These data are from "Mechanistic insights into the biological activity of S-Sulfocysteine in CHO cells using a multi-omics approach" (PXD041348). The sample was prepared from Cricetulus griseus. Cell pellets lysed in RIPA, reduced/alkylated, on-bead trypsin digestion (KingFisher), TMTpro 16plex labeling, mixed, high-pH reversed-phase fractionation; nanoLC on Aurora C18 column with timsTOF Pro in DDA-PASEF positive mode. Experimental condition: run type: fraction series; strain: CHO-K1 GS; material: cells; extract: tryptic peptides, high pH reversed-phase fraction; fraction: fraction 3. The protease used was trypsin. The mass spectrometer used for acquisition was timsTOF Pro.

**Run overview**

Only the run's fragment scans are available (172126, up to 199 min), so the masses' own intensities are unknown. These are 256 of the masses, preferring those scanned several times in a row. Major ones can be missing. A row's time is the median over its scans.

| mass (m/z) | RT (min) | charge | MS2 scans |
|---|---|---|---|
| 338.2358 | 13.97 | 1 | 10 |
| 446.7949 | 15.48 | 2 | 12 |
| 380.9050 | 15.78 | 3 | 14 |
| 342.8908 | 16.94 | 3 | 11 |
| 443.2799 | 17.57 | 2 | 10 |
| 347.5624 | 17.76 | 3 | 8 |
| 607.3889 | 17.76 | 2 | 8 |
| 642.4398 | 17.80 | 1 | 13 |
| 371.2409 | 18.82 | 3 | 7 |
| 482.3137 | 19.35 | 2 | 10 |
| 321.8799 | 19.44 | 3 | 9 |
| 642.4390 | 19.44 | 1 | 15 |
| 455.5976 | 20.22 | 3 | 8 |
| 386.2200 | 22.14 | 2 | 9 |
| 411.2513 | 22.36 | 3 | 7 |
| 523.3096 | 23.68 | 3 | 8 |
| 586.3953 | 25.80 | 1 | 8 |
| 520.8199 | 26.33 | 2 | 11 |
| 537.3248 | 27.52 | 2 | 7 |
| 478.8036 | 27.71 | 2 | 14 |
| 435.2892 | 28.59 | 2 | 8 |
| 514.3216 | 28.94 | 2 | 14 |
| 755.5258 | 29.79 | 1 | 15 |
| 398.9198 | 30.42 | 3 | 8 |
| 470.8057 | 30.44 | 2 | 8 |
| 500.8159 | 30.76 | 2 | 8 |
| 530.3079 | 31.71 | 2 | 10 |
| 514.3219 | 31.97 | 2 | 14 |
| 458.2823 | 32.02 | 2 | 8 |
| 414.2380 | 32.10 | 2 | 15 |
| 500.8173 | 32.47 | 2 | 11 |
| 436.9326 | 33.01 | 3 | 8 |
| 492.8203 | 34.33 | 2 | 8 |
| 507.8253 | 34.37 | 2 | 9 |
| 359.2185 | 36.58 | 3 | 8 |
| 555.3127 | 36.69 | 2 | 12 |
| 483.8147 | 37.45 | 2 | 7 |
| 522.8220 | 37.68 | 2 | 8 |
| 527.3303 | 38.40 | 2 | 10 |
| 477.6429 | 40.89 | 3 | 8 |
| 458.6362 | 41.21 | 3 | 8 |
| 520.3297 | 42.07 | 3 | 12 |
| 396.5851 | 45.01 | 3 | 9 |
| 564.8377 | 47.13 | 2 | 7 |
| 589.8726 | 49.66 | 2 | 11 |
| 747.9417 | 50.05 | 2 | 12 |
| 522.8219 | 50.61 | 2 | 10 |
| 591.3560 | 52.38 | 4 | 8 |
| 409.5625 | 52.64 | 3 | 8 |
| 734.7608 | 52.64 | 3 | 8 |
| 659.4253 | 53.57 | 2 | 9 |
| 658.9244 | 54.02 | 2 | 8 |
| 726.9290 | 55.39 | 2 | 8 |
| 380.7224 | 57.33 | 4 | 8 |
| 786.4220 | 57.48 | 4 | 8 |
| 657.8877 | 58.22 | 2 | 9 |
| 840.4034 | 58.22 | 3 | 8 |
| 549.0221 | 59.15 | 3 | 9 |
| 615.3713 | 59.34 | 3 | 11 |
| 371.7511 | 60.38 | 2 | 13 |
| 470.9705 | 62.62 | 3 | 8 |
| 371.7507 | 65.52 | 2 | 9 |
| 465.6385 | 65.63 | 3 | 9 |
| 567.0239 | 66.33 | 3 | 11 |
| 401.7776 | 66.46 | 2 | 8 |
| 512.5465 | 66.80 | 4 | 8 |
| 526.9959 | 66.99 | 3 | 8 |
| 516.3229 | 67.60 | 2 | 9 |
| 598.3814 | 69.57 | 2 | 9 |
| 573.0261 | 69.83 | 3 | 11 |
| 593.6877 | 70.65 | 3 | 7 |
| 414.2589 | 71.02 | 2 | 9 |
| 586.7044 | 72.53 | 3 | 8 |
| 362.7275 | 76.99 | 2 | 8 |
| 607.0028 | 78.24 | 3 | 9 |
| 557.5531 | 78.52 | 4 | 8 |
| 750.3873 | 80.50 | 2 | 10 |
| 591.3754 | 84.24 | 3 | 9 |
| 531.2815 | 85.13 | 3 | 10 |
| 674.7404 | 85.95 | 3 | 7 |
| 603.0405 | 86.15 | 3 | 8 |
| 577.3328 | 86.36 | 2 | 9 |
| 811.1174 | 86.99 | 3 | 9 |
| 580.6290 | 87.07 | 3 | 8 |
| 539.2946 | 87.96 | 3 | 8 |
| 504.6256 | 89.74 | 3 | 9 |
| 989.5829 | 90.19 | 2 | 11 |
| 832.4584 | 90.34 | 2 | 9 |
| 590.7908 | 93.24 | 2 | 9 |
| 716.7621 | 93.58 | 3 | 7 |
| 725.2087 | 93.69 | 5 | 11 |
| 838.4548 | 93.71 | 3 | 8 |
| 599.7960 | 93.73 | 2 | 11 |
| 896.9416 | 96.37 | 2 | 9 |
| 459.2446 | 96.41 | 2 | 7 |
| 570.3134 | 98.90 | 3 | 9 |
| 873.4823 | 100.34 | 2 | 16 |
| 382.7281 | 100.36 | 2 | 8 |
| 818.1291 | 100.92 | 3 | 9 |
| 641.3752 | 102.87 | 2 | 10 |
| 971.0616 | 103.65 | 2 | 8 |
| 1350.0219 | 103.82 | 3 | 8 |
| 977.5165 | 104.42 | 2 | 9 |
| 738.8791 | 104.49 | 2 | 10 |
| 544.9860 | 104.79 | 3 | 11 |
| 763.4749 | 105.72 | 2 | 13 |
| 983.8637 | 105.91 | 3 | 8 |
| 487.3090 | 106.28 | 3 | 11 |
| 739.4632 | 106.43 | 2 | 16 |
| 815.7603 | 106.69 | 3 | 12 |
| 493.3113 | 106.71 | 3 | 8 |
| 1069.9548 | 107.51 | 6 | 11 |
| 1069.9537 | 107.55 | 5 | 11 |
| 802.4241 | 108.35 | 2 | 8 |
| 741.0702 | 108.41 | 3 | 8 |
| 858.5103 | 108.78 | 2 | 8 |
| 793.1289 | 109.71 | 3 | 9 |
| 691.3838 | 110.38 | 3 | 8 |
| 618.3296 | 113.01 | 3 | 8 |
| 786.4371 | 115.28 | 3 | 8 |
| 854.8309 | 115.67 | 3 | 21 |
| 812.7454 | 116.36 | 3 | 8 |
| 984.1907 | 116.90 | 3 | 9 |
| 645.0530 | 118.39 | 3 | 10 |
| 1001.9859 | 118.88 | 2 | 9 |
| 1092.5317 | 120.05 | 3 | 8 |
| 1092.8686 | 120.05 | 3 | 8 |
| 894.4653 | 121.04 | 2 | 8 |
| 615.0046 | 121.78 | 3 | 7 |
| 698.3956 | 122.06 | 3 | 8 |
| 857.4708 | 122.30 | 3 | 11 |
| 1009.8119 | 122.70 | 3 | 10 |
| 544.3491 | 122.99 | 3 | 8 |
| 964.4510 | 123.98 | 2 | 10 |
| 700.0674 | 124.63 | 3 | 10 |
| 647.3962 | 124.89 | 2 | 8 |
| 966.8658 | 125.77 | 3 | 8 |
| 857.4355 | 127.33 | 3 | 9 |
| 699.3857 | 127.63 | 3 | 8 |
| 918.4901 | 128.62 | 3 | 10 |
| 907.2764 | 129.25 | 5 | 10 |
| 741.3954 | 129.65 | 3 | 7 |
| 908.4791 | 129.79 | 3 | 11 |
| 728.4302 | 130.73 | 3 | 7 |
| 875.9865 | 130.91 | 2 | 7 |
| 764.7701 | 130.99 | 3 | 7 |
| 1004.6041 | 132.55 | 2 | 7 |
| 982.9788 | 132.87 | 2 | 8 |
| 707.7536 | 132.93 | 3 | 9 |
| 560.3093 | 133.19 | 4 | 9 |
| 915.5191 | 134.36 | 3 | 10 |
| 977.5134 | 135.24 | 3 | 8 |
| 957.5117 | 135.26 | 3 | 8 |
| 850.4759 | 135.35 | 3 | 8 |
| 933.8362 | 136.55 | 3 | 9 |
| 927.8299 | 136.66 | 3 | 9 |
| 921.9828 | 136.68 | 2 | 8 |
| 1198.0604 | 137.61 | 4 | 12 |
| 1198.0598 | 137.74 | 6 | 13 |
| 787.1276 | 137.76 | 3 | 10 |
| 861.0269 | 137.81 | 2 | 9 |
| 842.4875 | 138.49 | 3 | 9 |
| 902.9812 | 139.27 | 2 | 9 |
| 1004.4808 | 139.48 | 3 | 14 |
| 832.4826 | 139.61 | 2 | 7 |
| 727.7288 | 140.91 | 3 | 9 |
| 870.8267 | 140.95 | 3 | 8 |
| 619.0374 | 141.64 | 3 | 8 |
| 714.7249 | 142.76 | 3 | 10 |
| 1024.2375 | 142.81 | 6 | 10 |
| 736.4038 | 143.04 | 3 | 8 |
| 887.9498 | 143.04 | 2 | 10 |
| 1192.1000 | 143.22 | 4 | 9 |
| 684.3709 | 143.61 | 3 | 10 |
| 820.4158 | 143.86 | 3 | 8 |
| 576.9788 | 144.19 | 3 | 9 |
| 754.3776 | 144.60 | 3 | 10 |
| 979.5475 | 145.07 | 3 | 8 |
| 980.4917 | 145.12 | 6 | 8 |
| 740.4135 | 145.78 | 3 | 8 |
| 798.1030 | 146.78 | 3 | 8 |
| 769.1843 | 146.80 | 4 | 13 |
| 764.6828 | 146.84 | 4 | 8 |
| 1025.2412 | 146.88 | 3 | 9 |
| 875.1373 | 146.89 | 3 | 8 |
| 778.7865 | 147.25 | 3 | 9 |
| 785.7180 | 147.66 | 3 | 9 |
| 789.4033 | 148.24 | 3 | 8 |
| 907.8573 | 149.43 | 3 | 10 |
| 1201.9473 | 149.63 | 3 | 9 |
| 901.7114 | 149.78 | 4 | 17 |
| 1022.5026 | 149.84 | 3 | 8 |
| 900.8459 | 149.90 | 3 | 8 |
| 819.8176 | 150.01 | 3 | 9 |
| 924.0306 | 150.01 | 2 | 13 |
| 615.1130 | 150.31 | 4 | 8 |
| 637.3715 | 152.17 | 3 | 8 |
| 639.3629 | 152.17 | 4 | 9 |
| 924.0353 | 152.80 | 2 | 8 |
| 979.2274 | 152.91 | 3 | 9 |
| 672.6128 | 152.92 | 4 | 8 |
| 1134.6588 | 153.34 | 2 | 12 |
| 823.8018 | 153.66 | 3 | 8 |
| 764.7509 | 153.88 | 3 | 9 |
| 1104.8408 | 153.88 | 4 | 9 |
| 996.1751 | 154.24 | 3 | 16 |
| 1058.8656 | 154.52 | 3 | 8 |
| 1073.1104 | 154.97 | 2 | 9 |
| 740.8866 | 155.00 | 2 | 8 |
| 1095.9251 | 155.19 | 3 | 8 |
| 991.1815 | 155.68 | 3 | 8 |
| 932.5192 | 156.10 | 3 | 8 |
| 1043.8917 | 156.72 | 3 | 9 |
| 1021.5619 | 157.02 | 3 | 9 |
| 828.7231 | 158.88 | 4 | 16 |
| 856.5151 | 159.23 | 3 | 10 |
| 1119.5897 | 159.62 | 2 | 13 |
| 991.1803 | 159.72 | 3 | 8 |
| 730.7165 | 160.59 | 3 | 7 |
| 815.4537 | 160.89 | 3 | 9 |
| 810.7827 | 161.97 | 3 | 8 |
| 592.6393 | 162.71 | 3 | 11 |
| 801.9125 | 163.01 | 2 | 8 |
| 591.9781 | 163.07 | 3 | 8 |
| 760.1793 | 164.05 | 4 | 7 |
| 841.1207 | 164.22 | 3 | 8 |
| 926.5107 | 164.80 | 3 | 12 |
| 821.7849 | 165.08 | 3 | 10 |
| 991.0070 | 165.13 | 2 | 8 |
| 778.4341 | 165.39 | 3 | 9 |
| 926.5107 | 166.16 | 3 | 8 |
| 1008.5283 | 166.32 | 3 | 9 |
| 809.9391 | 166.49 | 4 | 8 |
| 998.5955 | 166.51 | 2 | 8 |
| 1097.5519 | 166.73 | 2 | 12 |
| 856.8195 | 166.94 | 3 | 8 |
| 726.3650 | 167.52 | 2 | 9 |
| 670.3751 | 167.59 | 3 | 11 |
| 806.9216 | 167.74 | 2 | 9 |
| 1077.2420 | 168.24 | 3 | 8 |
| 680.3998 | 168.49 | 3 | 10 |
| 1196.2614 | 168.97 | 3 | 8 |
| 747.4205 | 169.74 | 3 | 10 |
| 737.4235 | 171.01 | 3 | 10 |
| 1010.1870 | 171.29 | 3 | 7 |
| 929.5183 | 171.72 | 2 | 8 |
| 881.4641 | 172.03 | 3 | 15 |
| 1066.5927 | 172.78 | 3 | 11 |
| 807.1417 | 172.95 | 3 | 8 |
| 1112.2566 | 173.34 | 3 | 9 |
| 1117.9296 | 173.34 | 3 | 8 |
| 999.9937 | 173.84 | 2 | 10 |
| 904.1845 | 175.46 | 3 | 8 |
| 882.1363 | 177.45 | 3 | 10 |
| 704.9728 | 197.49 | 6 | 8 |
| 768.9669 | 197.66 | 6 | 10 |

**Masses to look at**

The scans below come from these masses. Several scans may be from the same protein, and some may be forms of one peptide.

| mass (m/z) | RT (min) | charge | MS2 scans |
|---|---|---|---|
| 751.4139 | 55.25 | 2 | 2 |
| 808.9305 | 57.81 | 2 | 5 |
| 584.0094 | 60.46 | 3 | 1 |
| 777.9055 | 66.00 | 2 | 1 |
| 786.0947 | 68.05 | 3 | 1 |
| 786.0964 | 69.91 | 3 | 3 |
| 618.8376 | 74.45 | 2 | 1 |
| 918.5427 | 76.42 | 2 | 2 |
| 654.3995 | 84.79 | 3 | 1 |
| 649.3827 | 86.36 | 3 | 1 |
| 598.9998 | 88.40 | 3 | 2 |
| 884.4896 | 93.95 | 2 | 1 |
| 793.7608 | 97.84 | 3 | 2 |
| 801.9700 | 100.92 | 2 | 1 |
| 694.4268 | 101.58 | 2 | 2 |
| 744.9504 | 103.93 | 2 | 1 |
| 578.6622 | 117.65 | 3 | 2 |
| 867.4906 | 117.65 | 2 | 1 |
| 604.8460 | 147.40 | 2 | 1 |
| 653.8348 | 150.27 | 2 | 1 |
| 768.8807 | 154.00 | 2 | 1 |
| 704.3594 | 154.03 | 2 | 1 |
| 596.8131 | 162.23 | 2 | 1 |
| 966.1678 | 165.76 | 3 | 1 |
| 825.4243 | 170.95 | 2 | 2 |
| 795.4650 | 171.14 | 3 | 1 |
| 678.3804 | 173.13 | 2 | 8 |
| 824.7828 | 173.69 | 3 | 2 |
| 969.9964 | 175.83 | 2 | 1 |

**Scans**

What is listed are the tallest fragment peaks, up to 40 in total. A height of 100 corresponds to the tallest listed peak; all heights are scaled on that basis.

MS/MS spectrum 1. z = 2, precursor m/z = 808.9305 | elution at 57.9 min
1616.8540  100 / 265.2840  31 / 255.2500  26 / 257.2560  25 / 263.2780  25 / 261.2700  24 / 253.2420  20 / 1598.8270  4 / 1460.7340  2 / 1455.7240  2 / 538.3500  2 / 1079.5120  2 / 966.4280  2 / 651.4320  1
Identified fragments: [(538.3500, "y2"), (651.4320, "y3"), (966.4280, "b6"), (1079.5120, "b7"), (1616.8540, "prec")]
Interpretation: (+304.21)-DGNSC(+57.02)QLSK(+304.21)
Estimated probability: 90%

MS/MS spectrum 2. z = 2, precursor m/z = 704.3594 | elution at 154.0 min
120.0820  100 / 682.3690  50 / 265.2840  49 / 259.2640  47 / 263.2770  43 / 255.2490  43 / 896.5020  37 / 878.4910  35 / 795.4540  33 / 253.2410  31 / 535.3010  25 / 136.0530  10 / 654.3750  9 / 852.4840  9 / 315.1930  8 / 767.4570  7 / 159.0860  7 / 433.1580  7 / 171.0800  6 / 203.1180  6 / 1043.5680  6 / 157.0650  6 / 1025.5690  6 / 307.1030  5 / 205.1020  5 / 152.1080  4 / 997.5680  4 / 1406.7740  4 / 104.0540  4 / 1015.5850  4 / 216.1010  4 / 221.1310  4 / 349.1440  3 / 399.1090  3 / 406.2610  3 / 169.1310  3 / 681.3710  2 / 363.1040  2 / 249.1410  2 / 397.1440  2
Identified fragments: [(406.2610, "b1"), (535.3010, "b2"), (682.3690, "b3"), (795.4540, "b4"), (896.5020, "b5"), (1043.5680, "b6"), (878.4910, "b5-H2O"), (654.3750, "a3"), (767.4570, "a4"), (104.0540, "Imm-M"), (120.0820, "Imm-F")]
Interpretation: (+304.21)-TEFLTFMNT
Estimated probability: 99%

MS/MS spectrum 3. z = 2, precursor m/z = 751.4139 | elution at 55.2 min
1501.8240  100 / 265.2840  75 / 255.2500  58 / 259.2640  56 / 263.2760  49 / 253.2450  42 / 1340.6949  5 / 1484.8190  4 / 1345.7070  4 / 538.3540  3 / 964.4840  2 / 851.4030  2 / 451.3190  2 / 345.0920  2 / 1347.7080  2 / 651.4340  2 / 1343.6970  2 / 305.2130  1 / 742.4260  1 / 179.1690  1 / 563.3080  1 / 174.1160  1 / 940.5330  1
Against scan 1, the neutral mass is about 115.03 Da lighter. The peaks in common include scan 1's y2 and y3. Shifted by that mass: that scan's b6 to 851.4030 (b5 here), b7 to 964.4840 (b6 here).
Identified fragments: [(451.3190, "y1"), (538.3540, "y2"), (651.4340, "y3"), (563.3080, "b3"), (851.4030, "b5"), (964.4840, "b6"), (742.4260, "prec-H2O²⁺"), (1501.8240, "prec"), (305.2130, "tag ion")]
Interpretation: (+304.21)-GNSC(+57.02)QLSK(+304.21)
Estimated probability: 80%

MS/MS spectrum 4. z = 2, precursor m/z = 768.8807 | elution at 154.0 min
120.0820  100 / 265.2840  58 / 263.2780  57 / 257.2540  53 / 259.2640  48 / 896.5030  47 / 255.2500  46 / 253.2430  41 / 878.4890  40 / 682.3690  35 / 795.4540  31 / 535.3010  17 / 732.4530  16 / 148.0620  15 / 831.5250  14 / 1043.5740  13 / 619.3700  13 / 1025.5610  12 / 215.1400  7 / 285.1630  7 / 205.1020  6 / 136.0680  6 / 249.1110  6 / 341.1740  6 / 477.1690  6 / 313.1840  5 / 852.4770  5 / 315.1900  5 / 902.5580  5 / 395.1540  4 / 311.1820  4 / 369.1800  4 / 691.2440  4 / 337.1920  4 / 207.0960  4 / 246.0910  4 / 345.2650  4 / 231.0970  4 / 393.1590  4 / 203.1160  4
Compared with scan 2, the neutral mass is about 129.04 Da heavier. Shared peaks include that scan's b2, b3, b4, b5 and b6.
Identified fragments: [(148.0620, "y1"), (249.1110, "y2"), (535.3010, "b2"), (682.3690, "b3"), (795.4540, "b4"), (896.5030, "b5"), (1043.5740, "b6"), (231.0970, "y2-H2O"), (477.1690, "y4-NH3"), (878.4890, "b5-H2O"), (1025.5610, "b6-H2O"), (215.1400, "internal-LT"), (246.0910, "internal-MN"), (393.1590, "internal-FMN"), (120.0820, "Imm-F")]
Interpretation: (+304.21)-TEFLTFMNTE
Estimated probability: 99%

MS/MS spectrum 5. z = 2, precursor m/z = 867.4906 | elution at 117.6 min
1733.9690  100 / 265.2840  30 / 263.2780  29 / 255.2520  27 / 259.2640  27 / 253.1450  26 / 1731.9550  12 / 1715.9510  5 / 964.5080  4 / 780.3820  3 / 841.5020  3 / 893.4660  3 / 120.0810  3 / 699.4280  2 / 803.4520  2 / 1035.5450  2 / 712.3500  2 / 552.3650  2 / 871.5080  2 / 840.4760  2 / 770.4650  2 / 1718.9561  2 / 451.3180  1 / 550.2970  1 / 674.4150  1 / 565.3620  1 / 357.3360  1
Identified fragments: [(451.3180, "y1"), (552.3650, "y2"), (699.4280, "y3"), (770.4650, "y4"), (841.5020, "y5"), (550.2970, "b2"), (780.3820, "b4"), (893.4660, "b5"), (964.5080, "b6"), (1035.5450, "b7"), (1733.9690, "prec"), (120.0810, "Imm-F")]
Interpretation: (+304.21)-MNTELAAFTK(+304.21)
Estimated probability: 90%

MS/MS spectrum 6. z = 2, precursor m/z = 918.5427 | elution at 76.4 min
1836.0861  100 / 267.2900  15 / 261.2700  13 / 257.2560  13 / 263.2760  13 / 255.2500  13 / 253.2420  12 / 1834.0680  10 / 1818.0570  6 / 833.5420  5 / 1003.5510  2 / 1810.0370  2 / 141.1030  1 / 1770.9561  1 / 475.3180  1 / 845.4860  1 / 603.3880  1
Identified fragments: [(833.5420, "y5"), (475.3180, "b2"), (603.3880, "b3"), (845.4860, "b5"), (1003.5510, "b7"), (1836.0861, "prec")]
Interpretation: (+304.21)-AVQQNGTPAITK(+304.21)
Estimated probability: 90%

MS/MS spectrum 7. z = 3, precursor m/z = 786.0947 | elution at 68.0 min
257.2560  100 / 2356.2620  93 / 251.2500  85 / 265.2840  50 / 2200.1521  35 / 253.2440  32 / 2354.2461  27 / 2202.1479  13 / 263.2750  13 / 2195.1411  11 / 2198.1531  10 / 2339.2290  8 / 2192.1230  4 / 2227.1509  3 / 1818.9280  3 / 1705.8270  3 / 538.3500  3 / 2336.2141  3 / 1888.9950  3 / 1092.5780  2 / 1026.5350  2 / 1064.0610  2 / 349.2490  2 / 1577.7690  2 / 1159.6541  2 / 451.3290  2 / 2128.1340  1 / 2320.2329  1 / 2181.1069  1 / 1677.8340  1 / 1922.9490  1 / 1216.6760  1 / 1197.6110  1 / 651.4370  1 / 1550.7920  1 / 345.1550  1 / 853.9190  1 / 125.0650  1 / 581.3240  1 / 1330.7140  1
Relative to scan 1, the neutral mass is about 739.42 Da heavier. The peaks in common include that scan's y2 and y3. Moved by the same mass: that scan's b6 to 1705.8270 (b10 here), b7 to 1818.9280 (b11 here).
Identified fragments: [(538.3500, "y2"), (651.4370, "y3"), (1026.5350, "y6"), (1197.6110, "y8"), (1888.9950, "y12"), (1159.6541, "b5"), (1216.6760, "b6"), (1330.7140, "b7"), (1577.7690, "b9"), (1705.8270, "b10"), (1818.9280, "b11"), (1677.8340, "a10"), (2356.2620, "prec")]
Interpretation: (+304.21)-YSGK(+304.21)DGNSC(+57.02)QLSK(+304.21)
Estimated probability: 90%

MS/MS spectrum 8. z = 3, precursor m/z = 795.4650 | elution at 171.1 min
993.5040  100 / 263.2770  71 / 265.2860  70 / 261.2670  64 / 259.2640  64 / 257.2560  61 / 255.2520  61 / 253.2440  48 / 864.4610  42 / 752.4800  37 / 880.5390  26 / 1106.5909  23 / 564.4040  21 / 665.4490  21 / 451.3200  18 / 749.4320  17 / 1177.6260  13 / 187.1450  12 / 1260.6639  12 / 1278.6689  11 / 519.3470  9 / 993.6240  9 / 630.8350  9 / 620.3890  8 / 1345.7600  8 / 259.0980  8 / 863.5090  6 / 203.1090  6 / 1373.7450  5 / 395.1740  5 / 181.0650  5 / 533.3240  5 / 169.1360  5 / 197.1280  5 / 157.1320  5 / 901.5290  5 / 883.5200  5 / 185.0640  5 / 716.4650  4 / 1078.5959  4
Identified fragments: [(451.3200, "y1"), (564.4040, "y2"), (665.4490, "y3"), (752.4800, "y4"), (880.5390, "y5"), (993.6240, "y6"), (519.3470, "b2"), (620.3890, "b3"), (749.4320, "b4"), (864.4610, "b5"), (993.5040, "b6"), (1106.5909, "b7"), (1177.6260, "b8"), (1278.6689, "b9"), (863.5090, "y5-NH3"), (1260.6639, "b9-H2O"), (1373.7450, "b10-H2O"), (1078.5959, "a7")]
Interpretation: (+304.21)-TLTEDEIATILQSTLK(+304.21)
Estimated probability: 99%

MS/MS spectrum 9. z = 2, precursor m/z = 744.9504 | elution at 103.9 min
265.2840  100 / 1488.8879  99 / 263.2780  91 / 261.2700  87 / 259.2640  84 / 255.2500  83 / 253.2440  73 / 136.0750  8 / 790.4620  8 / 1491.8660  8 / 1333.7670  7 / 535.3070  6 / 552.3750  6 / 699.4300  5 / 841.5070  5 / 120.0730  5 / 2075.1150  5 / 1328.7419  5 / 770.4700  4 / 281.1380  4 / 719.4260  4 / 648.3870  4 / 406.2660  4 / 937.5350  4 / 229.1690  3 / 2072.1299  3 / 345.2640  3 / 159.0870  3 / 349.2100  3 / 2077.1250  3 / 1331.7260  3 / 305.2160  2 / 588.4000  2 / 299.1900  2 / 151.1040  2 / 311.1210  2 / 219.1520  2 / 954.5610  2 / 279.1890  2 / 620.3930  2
Relative to scan 5, the neutral mass is about 245.08 Da lighter. Recurring here: that scan's y2, y3, y4 and y5. Moved by the same mass: scan 5's b4 to 535.3070 (b2 here), b5 to 648.3870 (b3 here), b6 to 719.4260 (b4 here), b7 to 790.4620 (b5 here).
Identified fragments: [(552.3750, "y2"), (699.4300, "y3"), (770.4700, "y4"), (841.5070, "y5"), (406.2660, "b1"), (535.3070, "b2"), (648.3870, "b3"), (719.4260, "b4"), (790.4620, "b5"), (937.5350, "b6"), (620.3930, "a3"), (1488.8879, "prec"), (305.2160, "tag ion")]
Interpretation: (+304.21)-TELAAFTK(+304.21)
Estimated probability: 90%

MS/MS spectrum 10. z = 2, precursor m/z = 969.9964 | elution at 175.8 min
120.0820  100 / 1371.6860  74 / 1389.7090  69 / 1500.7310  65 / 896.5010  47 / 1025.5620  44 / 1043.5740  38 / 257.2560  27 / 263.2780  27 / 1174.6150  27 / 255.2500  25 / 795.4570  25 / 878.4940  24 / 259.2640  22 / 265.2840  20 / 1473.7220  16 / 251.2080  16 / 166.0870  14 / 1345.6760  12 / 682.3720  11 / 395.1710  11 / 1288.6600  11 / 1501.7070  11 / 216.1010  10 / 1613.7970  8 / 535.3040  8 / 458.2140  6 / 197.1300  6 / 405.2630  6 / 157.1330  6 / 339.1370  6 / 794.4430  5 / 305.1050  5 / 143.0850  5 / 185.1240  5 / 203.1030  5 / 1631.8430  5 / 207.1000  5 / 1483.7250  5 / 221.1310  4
Relative to scan 4, this peptide measures about 402.23 Da heavier. Recurring here: that scan's b2, b3, b4, b5 and b6.
Identified fragments: [(166.0870, "y1"), (535.3040, "b2"), (682.3720, "b3"), (795.4570, "b4"), (896.5010, "b5"), (1043.5740, "b6"), (1174.6150, "b7"), (1288.6600, "b8"), (1389.7090, "b9"), (1631.8430, "b11"), (878.4940, "b5-H2O"), (1025.5620, "b6-H2O"), (1371.6860, "b9-H2O"), (1500.7310, "b10-H2O"), (1501.7070, "b10-NH3"), (120.0820, "Imm-F")]
Interpretation: (+304.21)-TEFLTFMNTELAAF
Estimated probability: 99%

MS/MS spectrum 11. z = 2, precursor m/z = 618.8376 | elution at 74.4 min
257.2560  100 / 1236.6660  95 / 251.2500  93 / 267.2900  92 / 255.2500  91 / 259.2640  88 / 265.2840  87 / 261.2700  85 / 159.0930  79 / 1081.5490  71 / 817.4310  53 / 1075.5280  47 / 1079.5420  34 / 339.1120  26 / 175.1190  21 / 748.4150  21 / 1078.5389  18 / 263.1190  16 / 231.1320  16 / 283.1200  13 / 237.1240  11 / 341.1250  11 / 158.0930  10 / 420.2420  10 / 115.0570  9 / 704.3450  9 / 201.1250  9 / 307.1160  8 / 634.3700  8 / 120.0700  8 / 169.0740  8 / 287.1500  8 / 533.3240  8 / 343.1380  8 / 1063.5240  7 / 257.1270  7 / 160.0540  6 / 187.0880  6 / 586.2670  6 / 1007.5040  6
Identified fragments: [(175.1190, "y1"), (704.3450, "y5"), (817.4310, "y6"), (420.2420, "b1"), (533.3240, "b2"), (634.3700, "b3"), (748.4150, "b4"), (158.0930, "y1-NH3"), (586.2670, "y4-NH3"), (1236.6660, "prec"), (159.0930, "Imm-W")]
Interpretation: (+304.21)-DITNWQR
Estimated probability: 98%

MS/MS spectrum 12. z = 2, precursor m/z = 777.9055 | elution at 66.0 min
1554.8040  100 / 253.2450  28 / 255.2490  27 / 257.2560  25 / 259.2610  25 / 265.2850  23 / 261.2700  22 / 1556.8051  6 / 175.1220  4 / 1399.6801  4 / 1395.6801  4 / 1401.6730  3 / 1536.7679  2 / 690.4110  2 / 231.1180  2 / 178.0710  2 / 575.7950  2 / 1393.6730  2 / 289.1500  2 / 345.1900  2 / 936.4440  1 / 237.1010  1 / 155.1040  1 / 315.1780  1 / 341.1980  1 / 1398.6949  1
Identified fragments: [(175.1220, "y1"), (936.4440, "y8"), (690.4110, "b5"), (1554.8040, "prec")]
Interpretation: (+304.21)-AGSVATC(+57.02)QAVMR
Estimated probability: 90%

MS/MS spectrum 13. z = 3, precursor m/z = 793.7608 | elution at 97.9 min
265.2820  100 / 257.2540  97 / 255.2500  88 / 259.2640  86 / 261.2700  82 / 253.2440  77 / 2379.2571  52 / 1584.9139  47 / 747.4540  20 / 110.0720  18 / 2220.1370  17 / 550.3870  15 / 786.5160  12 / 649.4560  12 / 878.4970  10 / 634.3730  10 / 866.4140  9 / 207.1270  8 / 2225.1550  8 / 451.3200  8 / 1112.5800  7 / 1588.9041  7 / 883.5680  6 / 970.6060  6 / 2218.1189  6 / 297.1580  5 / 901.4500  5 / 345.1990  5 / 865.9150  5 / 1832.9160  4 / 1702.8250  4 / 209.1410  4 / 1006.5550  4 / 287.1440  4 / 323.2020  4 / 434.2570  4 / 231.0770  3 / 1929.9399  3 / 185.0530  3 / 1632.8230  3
Identified fragments: [(451.3200, "y1"), (550.3870, "y2"), (649.4560, "y3"), (786.5160, "y4"), (883.5680, "y5"), (970.6060, "y6"), (1632.8230, "y11"), (1832.9160, "y13"), (434.2570, "b1"), (634.3730, "b3"), (747.4540, "b4"), (878.4970, "b5"), (1006.5550, "b6"), (865.9150, "b12²⁺"), (2379.2571, "prec"), (110.0720, "Imm-H"), (866.4140, "b12²⁺ isotope")]
Interpretation: (+304.21)-EISIMQQC(+57.02)DSPHVVK(+304.21)
Estimated probability: 99%

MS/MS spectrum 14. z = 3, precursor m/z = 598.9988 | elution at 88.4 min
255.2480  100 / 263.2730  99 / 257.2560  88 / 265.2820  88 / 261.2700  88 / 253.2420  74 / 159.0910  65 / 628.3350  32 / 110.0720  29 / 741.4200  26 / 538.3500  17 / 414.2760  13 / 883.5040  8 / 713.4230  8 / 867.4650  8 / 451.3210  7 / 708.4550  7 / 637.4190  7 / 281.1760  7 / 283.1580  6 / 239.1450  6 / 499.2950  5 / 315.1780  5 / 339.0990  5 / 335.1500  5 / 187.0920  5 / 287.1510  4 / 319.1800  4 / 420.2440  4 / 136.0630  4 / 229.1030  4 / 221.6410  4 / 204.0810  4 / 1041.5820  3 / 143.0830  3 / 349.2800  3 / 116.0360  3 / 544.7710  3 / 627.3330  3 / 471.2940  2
Identified fragments: [(451.3210, "y1"), (538.3500, "y2"), (637.4190, "y3"), (708.4550, "y4"), (221.6410, "b1²⁺"), (499.2950, "b2"), (628.3350, "b3"), (741.4200, "b4"), (414.2760, "a1"), (471.2940, "a2"), (713.4230, "a4"), (110.0720, "Imm-H"), (159.0910, "Imm-W")]
Interpretation: (+304.21)-HGELWC(+57.02)AVSK(+304.21)
Estimated probability: 99%

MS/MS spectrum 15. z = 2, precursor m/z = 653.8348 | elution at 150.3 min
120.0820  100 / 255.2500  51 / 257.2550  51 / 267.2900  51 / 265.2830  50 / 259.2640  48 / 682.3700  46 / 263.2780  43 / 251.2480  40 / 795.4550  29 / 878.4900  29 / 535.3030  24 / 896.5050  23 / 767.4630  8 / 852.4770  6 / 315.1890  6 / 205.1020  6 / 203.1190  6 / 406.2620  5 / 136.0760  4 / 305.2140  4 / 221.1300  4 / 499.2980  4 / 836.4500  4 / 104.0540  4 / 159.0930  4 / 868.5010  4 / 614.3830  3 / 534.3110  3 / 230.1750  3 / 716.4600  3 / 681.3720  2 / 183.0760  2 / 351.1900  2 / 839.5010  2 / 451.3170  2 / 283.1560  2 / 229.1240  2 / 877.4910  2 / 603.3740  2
Against scan 2, the neutral mass is about 101.05 Da lighter. The peaks in common include that scan's b1, b2, b3, b4 and b5.
Identified fragments: [(406.2620, "b1"), (535.3030, "b2"), (682.3700, "b3"), (795.4550, "b4"), (896.5050, "b5"), (878.4900, "b5-H2O"), (767.4630, "a4"), (104.0540, "Imm-M"), (120.0820, "Imm-F"), (305.2140, "tag ion")]
Interpretation: (+304.21)-TEFLTFMN
Estimated probability: 95%

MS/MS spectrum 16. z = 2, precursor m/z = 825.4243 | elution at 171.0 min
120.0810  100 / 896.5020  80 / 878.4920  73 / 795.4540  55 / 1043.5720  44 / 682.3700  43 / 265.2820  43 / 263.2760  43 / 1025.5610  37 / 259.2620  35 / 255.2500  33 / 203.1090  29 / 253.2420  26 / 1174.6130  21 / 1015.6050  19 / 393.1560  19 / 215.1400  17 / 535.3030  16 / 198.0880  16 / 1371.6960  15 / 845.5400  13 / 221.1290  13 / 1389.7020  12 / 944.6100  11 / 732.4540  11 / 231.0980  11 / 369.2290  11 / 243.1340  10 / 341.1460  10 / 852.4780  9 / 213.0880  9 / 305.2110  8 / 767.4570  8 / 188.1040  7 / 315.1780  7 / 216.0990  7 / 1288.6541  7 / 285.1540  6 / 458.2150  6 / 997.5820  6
Compared with scan 4, this peptide measures about 113.09 Da heavier. Shared peaks include scan 4's b2, b3, b4, b5 and b6.
Identified fragments: [(535.3030, "b2"), (682.3700, "b3"), (795.4540, "b4"), (896.5020, "b5"), (1043.5720, "b6"), (1174.6130, "b7"), (1288.6541, "b8"), (1389.7020, "b9"), (243.1340, "y2-H2O"), (878.4920, "b5-H2O"), (1025.5610, "b6-H2O"), (1371.6960, "b9-H2O"), (767.4570, "a4"), (188.1040, "internal-NT-CO"), (198.0880, "internal-NT-H2O"), (213.0880, "internal-TE-H2O"), (215.1400, "internal-LT"), (216.0990, "internal-NT"), (231.0980, "internal-TE"), (393.1560, "internal-FMN"), (120.0810, "Imm-F"), (305.2110, "tag ion")]
Interpretation: (+304.21)-TEFLTFMNTEL
Estimated probability: 99%

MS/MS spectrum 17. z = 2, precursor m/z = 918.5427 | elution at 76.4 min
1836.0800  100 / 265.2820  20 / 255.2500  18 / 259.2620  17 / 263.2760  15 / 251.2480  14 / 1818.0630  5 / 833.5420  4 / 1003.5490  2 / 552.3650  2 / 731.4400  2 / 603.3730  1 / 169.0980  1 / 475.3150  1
The same precursor as scan 6 and at about the same time. The peaks in common include scan 6's b2, b3, b7 and y5.
Identified fragments: [(552.3650, "y2"), (833.5420, "y5"), (475.3150, "b2"), (603.3730, "b3"), (731.4400, "b4"), (1003.5490, "b7"), (1836.0800, "prec")]
Interpretation: (+304.21)-AVQQNGTPAITK(+304.21)
Estimated probability: 90%

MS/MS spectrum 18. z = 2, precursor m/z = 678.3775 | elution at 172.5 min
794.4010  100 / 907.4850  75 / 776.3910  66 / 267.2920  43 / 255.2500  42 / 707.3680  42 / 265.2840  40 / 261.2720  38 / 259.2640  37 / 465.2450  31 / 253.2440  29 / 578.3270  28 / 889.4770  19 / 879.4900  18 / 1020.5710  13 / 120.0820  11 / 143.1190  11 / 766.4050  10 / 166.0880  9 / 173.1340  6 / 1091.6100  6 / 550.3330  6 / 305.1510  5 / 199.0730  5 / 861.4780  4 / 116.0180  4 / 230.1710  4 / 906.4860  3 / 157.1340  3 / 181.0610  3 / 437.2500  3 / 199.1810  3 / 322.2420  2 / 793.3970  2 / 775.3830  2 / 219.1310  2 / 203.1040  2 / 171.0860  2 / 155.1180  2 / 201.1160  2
Identified fragments: [(166.0880, "y1"), (465.2450, "b1"), (578.3270, "b2"), (707.3680, "b3"), (794.4010, "b4"), (907.4850, "b5"), (1020.5710, "b6"), (1091.6100, "b7"), (776.3910, "b4-H2O"), (889.4770, "b5-H2O"), (437.2500, "a1"), (550.3330, "a2"), (766.4050, "a4"), (879.4900, "a5"), (120.0820, "Imm-F")]
Interpretation: (+304.21)-C(+57.02)IESLIAVF
Estimated probability: 99%

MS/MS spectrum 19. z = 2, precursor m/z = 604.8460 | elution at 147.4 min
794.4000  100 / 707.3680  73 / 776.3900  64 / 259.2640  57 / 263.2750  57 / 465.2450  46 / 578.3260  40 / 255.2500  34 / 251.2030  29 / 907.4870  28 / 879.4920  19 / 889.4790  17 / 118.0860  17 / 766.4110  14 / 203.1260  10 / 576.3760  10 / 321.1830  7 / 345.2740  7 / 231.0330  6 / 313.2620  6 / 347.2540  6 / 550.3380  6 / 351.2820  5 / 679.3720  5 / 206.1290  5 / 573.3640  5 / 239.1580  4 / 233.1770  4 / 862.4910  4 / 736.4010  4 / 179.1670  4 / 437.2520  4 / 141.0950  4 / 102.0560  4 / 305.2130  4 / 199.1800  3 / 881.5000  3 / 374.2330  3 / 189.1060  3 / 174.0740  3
Relative to scan 18, the neutral mass is about 147.06 Da lighter. The peaks in common include that scan's b1, b2, b3, b4 and b5.
Identified fragments: [(118.0860, "y1"), (465.2450, "b1"), (578.3260, "b2"), (707.3680, "b3"), (794.4000, "b4"), (907.4870, "b5"), (776.3900, "b4-H2O"), (889.4790, "b5-H2O"), (437.2520, "a1"), (550.3380, "a2"), (679.3720, "a3"), (766.4110, "a4"), (879.4920, "a5"), (102.0560, "Imm-E"), (305.2130, "tag ion")]
Interpretation: (+304.21)-C(+57.02)IESLIAV
Estimated probability: 98%

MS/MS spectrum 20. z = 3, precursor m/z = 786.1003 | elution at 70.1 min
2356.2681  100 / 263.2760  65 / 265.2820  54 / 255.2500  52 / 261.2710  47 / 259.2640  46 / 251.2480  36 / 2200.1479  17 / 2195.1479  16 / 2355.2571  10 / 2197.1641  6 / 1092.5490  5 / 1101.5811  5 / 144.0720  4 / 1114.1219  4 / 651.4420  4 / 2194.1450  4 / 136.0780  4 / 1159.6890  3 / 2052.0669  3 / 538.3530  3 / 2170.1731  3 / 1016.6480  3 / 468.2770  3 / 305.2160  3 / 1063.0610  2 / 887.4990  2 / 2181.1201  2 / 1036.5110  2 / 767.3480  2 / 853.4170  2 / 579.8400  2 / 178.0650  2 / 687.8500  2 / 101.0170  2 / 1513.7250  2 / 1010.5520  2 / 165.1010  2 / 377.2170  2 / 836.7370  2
Identified fragments: [(538.3530, "y2"), (651.4420, "y3"), (468.2770, "b1"), (853.4170, "b10²⁺"), (2356.2681, "prec"), (136.0780, "Imm-Y"), (305.2160, "tag ion")]
Interpretation: (+304.21)-YSGK(+304.21)DGNSC(+57.02)QLSK(+304.21)
Estimated probability: 90%

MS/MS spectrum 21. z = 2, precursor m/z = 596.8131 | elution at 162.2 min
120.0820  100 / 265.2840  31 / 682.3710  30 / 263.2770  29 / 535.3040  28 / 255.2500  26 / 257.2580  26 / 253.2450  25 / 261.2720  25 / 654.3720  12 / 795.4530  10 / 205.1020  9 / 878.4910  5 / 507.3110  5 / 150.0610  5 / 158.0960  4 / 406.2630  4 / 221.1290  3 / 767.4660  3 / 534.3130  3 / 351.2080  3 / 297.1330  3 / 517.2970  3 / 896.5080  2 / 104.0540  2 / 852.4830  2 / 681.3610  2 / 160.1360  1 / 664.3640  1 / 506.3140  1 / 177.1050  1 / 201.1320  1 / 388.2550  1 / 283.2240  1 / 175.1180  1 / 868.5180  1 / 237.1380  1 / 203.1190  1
Compared with scan 15, the neutral mass is about 114.04 Da lighter. Shared peaks include scan 15's b1, b2, b3, b4 and b5.
Identified fragments: [(150.0610, "y1"), (406.2630, "b1"), (535.3040, "b2"), (682.3710, "b3"), (795.4530, "b4"), (896.5080, "b5"), (517.2970, "b2-H2O"), (664.3640, "b3-H2O"), (878.4910, "b5-H2O"), (507.3110, "a2"), (654.3720, "a3"), (767.4660, "a4"), (104.0540, "Imm-M"), (120.0820, "Imm-F")]
Interpretation: (+304.21)-TEFLTFM
Estimated probability: 99%

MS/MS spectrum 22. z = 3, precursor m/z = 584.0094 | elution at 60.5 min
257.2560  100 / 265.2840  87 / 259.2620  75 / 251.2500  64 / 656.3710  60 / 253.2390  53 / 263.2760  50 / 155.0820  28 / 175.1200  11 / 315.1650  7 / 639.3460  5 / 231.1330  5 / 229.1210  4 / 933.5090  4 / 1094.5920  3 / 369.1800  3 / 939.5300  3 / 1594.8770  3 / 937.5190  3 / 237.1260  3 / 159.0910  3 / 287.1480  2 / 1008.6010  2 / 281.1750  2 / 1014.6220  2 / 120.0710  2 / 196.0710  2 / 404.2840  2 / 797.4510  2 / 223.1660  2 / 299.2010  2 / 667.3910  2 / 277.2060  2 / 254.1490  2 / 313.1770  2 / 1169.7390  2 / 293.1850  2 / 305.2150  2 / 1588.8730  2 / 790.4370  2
Identified fragments: [(175.1200, "y1"), (656.3710, "y6"), (639.3460, "y6-NH3"), (305.2150, "tag ion")]
Interpretation: (+304.21)-NQK(+304.21)DPGVLDR
Estimated probability: 60%

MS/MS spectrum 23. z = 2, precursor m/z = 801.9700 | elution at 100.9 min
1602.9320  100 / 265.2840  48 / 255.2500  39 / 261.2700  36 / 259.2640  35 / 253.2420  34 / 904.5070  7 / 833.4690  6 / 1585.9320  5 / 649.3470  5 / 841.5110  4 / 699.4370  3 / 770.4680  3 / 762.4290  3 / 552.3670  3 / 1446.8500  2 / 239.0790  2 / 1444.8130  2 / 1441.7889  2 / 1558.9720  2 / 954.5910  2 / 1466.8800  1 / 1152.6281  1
Compared with scan 9, the neutral mass is about 114.04 Da heavier. The peaks in common include scan 9's y2, y3, y4 and y5. Moved by the same mass: scan 9's b2 to 649.3470 (b3 here), b3 to 762.4290 (b4 here), b4 to 833.4690 (b5 here), b5 to 904.5070 (b6 here).
Identified fragments: [(552.3670, "y2"), (699.4370, "y3"), (770.4680, "y4"), (841.5110, "y5"), (954.5910, "y6"), (649.3470, "b3"), (762.4290, "b4"), (833.4690, "b5"), (904.5070, "b6"), (1152.6281, "b8"), (1602.9320, "prec")]
Interpretation: (+304.21)-NTELAAFTK(+304.21)
Estimated probability: 90%

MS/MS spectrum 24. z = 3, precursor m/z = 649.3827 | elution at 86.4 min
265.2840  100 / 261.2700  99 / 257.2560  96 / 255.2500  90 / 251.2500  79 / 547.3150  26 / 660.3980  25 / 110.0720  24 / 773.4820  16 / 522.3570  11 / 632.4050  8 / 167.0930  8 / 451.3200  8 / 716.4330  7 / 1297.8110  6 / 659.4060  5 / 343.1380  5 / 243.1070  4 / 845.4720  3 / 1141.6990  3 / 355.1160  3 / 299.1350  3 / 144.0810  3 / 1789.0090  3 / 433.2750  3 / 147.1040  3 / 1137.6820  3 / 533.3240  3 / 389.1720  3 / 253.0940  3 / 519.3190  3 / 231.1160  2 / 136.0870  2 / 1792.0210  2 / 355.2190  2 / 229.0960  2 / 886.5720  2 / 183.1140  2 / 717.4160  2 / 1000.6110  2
Identified fragments: [(451.3200, "y1"), (522.3570, "y2"), (716.4330, "y4"), (845.4720, "y5"), (433.2750, "b2"), (547.3150, "b3"), (660.3980, "b4"), (773.4820, "b5"), (886.5720, "b6"), (1000.6110, "b7"), (519.3190, "a3"), (632.4050, "a4"), (110.0720, "Imm-H")]
Interpretation: (+304.21)-AGNILLNTEGHAK(+304.21)
Estimated probability: 99%

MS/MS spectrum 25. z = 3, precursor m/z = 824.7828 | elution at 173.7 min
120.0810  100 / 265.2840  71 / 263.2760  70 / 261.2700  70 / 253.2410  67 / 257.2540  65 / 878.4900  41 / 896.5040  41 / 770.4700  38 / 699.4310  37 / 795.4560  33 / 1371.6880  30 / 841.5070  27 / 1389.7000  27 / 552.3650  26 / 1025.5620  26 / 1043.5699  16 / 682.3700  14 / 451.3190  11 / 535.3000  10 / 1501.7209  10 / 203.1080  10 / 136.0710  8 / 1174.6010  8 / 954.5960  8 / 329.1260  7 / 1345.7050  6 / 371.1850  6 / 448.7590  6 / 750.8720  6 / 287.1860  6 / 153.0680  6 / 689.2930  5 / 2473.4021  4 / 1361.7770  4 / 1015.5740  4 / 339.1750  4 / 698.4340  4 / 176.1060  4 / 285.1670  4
Relative to scan 10, this peptide measures about 533.35 Da heavier. The peaks in common include scan 10's b2, b3, b4, b5, b6, b7 and b9. Moved by the same mass: that scan's y1 to 699.4310 (y3 here).
Identified fragments: [(451.3190, "y1"), (552.3650, "y2"), (699.4310, "y3"), (770.4700, "y4"), (841.5070, "y5"), (954.5960, "y6"), (535.3000, "b2"), (682.3700, "b3"), (795.4560, "b4"), (896.5040, "b5"), (1043.5699, "b6"), (1174.6010, "b7"), (1389.7000, "b9"), (878.4900, "b5-H2O"), (1025.5620, "b6-H2O"), (1371.6880, "b9-H2O"), (1501.7209, "b10-NH3"), (1015.5740, "a6"), (120.0810, "Imm-F")]
Interpretation: (+304.21)-TEFLTFMNTELAAFTK(+304.21)
Estimated probability: 99%

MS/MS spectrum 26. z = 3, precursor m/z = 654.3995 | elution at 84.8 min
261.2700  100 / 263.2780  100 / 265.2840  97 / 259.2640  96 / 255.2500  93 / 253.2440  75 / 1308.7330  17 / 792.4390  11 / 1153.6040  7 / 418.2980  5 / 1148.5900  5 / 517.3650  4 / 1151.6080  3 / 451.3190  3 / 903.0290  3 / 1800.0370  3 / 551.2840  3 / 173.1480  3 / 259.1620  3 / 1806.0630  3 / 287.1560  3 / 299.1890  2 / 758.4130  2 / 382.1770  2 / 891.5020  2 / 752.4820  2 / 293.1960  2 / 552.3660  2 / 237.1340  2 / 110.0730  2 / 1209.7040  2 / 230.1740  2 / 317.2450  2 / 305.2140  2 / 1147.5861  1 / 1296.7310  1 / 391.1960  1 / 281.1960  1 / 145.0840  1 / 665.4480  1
Identified fragments: [(451.3190, "y1"), (552.3660, "y2"), (665.4480, "y3"), (752.4820, "y4"), (1209.7040, "b5"), (1296.7310, "b6"), (305.2140, "tag ion")]
Interpretation: (+304.21)-K(+304.21)LDEDSLTK(+304.21)
Estimated probability: 90%

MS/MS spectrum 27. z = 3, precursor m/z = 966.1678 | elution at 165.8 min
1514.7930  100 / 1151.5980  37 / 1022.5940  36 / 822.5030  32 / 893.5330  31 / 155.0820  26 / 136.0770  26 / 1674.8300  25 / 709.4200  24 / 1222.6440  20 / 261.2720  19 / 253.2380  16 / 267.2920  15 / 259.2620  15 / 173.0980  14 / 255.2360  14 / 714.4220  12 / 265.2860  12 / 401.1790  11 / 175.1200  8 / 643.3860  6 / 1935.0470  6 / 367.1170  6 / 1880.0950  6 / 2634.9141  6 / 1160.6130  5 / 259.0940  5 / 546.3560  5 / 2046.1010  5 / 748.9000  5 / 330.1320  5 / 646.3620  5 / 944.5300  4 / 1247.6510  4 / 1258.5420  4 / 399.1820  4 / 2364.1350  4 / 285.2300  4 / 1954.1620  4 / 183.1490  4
Identified fragments: [(175.1200, "y1"), (643.3860, "y5"), (714.4220, "y6"), (944.5300, "y8"), (1160.6130, "y10"), (1247.6510, "y11"), (1514.7930, "y14"), (1674.8300, "y15"), (546.3560, "b3"), (709.4200, "b4"), (822.5030, "b5"), (893.5330, "b6"), (1022.5940, "b7"), (1222.6440, "b9"), (748.9000, "y14-H2O²⁺"), (2364.1350, "b20-H2O"), (155.0820, "internal-PG"), (259.0940, "internal-EE"), (136.0770, "Imm-Y")]
Interpretation: (+304.21)-GAIYLAEEAC(+57.02)PGISDTMVAQLVQR
Estimated probability: 99%

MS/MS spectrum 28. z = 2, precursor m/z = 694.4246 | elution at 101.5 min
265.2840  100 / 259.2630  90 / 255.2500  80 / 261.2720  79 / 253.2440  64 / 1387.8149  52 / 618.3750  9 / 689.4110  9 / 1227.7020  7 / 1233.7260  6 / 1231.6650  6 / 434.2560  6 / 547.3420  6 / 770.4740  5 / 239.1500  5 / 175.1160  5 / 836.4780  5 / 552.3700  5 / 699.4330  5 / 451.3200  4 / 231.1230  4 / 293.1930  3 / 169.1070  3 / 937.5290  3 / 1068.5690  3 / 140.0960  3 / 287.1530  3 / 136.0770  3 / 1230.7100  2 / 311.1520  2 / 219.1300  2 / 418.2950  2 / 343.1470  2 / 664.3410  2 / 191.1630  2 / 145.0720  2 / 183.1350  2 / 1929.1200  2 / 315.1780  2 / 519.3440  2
Relative to scan 9, the neutral mass is about 101.05 Da lighter. Shared peaks include scan 9's y2, y3 and y4. Shifted by that mass: scan 9's b2 to 434.2560 (b1 here), b3 to 547.3420 (b2 here), b4 to 618.3750 (b3 here), b5 to 689.4110 (b4 here), b6 to 836.4780 (b5 here).
Identified fragments: [(451.3200, "y1"), (552.3700, "y2"), (699.4330, "y3"), (770.4740, "y4"), (434.2560, "b1"), (547.3420, "b2"), (618.3750, "b3"), (689.4110, "b4"), (836.4780, "b5"), (937.5290, "b6"), (519.3440, "a2")]
Interpretation: (+304.21)-ELAAFTK(+304.21)
Estimated probability: 85%

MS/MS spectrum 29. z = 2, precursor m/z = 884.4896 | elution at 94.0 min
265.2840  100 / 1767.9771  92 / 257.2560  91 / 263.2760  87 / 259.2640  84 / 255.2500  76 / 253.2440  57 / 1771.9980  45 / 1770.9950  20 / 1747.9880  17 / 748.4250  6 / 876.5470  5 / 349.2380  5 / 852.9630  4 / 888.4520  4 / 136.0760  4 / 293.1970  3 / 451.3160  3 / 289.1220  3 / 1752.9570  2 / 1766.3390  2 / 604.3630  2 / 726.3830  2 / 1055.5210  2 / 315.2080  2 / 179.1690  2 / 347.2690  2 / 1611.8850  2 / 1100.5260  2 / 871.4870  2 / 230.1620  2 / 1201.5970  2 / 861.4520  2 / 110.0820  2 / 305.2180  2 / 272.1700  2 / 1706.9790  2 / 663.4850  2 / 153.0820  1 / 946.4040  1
Identified fragments: [(451.3160, "y1"), (604.3630, "b3"), (748.4250, "b5"), (1055.5210, "b8"), (1767.9771, "prec"), (136.0760, "Imm-Y")]
Interpretation: (+304.21)-LGEGSYGSVYK(+304.21)
Estimated probability: 40%

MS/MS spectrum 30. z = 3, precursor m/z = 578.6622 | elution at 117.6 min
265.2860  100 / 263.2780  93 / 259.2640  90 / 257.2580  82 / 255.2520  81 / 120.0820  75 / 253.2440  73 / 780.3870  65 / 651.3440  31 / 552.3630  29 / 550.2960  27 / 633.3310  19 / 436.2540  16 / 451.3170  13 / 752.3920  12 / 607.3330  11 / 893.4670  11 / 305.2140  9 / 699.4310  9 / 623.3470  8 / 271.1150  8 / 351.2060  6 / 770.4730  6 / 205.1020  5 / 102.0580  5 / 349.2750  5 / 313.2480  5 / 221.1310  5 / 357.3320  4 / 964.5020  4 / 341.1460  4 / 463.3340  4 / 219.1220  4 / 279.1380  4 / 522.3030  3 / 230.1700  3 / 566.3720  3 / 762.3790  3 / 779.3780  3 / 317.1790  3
The same neutral mass as scan 5, in a different charge state and at about the same time. The peaks in common include scan 5's b2, b4, b5, b6, y1, y2, y3 and y4.
Identified fragments: [(451.3170, "y1"), (552.3630, "y2"), (699.4310, "y3"), (770.4730, "y4"), (436.2540, "b1"), (550.2960, "b2"), (651.3440, "b3"), (780.3870, "b4"), (893.4670, "b5"), (964.5020, "b6"), (633.3310, "b3-H2O"), (762.3790, "b4-H2O"), (522.3030, "a2"), (623.3470, "a3"), (752.3920, "a4"), (120.0820, "Imm-F"), (305.2140, "tag ion")]
Interpretation: (+304.21)-MNTELAAFTK(+304.21)
Estimated probability: 99%

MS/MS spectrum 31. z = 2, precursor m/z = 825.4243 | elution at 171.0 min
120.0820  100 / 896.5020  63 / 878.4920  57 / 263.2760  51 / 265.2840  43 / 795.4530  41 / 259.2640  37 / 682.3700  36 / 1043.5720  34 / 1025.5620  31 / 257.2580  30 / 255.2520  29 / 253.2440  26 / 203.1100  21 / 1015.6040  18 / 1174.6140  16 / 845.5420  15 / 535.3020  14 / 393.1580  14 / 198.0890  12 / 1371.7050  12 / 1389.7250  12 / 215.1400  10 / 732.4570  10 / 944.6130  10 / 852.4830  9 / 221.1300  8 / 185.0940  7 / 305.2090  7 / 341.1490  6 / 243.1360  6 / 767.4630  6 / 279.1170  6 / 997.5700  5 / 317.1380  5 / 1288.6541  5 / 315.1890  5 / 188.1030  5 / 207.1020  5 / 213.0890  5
Same precursor as scan 16 and at about the same time. Recurring here: that scan's b2, b3, b4, b5, b6, b7 and b8.
Identified fragments: [(535.3020, "b2"), (682.3700, "b3"), (795.4530, "b4"), (896.5020, "b5"), (1043.5720, "b6"), (1174.6140, "b7"), (1288.6541, "b8"), (243.1360, "y2-H2O"), (878.4920, "b5-H2O"), (1025.5620, "b6-H2O"), (1371.7050, "b9-H2O"), (767.4630, "a4"), (215.1400, "internal-LT"), (279.1170, "internal-FM"), (393.1580, "internal-FMN"), (120.0820, "Imm-F")]
Interpretation: (+304.21)-TEFLTFMNTEL
Estimated probability: 99%

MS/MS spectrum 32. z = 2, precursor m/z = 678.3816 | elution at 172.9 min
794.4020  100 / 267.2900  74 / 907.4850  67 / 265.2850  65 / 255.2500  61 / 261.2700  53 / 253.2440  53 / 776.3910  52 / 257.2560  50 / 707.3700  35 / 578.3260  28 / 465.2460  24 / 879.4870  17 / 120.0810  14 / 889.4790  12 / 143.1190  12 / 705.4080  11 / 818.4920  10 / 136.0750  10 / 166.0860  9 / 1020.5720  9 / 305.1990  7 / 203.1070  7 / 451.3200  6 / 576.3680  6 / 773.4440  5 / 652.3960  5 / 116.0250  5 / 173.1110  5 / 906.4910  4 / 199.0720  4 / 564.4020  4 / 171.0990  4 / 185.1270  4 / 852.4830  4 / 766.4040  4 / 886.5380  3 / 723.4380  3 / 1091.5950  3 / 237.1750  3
Same precursor as scan 18 and at about the same time. The peaks in common include that scan's b1, b2, b3, b4, b5, b6, b7 and y1.
Identified fragments: [(166.0860, "y1"), (465.2460, "b1"), (578.3260, "b2"), (707.3700, "b3"), (794.4020, "b4"), (907.4850, "b5"), (1020.5720, "b6"), (1091.5950, "b7"), (776.3910, "b4-H2O"), (889.4790, "b5-H2O"), (766.4040, "a4"), (879.4870, "a5"), (185.1270, "internal-IA"), (120.0810, "Imm-F")]
Interpretation: (+304.21)-C(+57.02)IESLIAVF
Estimated probability: 99%

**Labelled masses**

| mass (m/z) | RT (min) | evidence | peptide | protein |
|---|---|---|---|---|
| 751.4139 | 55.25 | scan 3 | (+304.21)-GNSC(+57.02)QLSK(+304.21) (uncertain) | Protein S100 (A0A061II04), if the peptide is right |
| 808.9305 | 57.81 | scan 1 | (+304.21)-DGNSC(+57.02)QLSK(+304.21) | Protein S100 (A0A061II04) |
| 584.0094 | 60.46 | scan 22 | (+304.21)-NQK(+304.21)DPGVLDR (uncertain) | Protein S100 (A0A061II04), if the peptide is right |
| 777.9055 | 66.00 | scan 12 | (+304.21)-AGSVATC(+57.02)QAVMR | Pre-mRNA-processing factor 6 (A0A8C2MW44) |
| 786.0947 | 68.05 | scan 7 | (+304.21)-YSGK(+304.21)DGNSC(+57.02)QLSK(+304.21) | Protein S100 (A0A061II04) |
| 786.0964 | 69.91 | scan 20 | (+304.21)-YSGK(+304.21)DGNSC(+57.02)QLSK(+304.21) | Protein S100 (A0A061II04) |
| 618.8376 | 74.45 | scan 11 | (+304.21)-DITNWQR | Pre-mRNA-processing factor 6 (A0A8C2MW44) |
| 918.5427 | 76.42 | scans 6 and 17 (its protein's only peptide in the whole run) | (+304.21)-AVQQNGTPAITK(+304.21) | Elovl1 (rests on one peptide) |
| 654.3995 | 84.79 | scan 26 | (+304.21)-K(+304.21)LDEDSLTK(+304.21) | Stk4 |
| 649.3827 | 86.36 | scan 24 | (+304.21)-AGNILLNTEGHAK(+304.21) | Stk4 |
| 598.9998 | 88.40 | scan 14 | (+304.21)-HGELWC(+57.02)AVSK(+304.21) | Pre-mRNA-processing factor 6 (A0A8C2MW44) |
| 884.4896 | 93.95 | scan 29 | (+304.21)-LGEGSYGSVYK(+304.21) (only a guess) | Stk4, if the peptide is right |
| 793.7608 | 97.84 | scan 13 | (+304.21)-EISIMQQC(+57.02)DSPHVVK(+304.21) | Stk4 |
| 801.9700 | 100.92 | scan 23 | (+304.21)-NTELAAFTK(+304.21) | Protein S100 (A0A061II04) |
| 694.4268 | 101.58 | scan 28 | (+304.21)-ELAAFTK(+304.21) | Protein S100 (A0A061II04) |
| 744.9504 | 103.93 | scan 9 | (+304.21)-TELAAFTK(+304.21) | Protein S100 (A0A061II04) |
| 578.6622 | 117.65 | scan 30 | (+304.21)-MNTELAAFTK(+304.21) | Protein S100 (A0A061II04) |
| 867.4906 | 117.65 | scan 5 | (+304.21)-MNTELAAFTK(+304.21) | Protein S100 (A0A061II04) |
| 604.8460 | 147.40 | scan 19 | (+304.21)-C(+57.02)IESLIAV | Protein S100 (A0A061II04) |
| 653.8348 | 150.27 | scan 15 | (+304.21)-TEFLTFMN | Protein S100 (A0A061II04) |
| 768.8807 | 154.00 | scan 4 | (+304.21)-TEFLTFMNTE | Protein S100 (A0A061II04) |
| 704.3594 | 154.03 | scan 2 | (+304.21)-TEFLTFMNT | Protein S100 (A0A061II04) |
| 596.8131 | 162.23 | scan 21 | (+304.21)-TEFLTFM | Protein S100 (A0A061II04) |
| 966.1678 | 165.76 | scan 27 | (+304.21)-GAIYLAEEAC(+57.02)PGISDTMVAQLVQR | Stk24 |
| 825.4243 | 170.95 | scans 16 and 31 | (+304.21)-TEFLTFMNTEL | Protein S100 (A0A061II04) |
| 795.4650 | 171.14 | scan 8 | (+304.21)-TLTEDEIATILQSTLK(+304.21) | Stk4 |
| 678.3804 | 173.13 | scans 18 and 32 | (+304.21)-C(+57.02)IESLIAVF | Protein S100 (A0A061II04) |
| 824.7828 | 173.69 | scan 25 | (+304.21)-TEFLTFMNTELAAFTK(+304.21) | Protein S100 (A0A061II04) |
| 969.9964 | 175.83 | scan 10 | (+304.21)-TEFLTFMNTELAAF | Protein S100 (A0A061II04) |

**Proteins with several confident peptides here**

- Scans 1, 2, 4, 5, 7, 9, 10, 15, 16, 18, 19, 20, 21, 23, 25, 28, 30, 31 and 32: 15 peptides of Protein S100 (H671_1g3381, A0A061II04). These scans cover residues 10-18 and 21-49 of its 106 residues. Scans 3 and 22 may belong here too.
- Scans 8, 13, 24 and 26: 4 peptides of Serine/threonine-protein kinase 4 (Stk4, G3HLS6). These scans cover residues 16-24, 73-87, 120-135 and 152-164 of its 487 residues. Scan 29 may belong here too.
- Scans 11, 12 and 14: 3 peptides of Pre-mRNA-processing factor 6 (LOC100767706, A0A8C2MW44). These scans cover residues 516-527 and 908-924 of its 941 residues.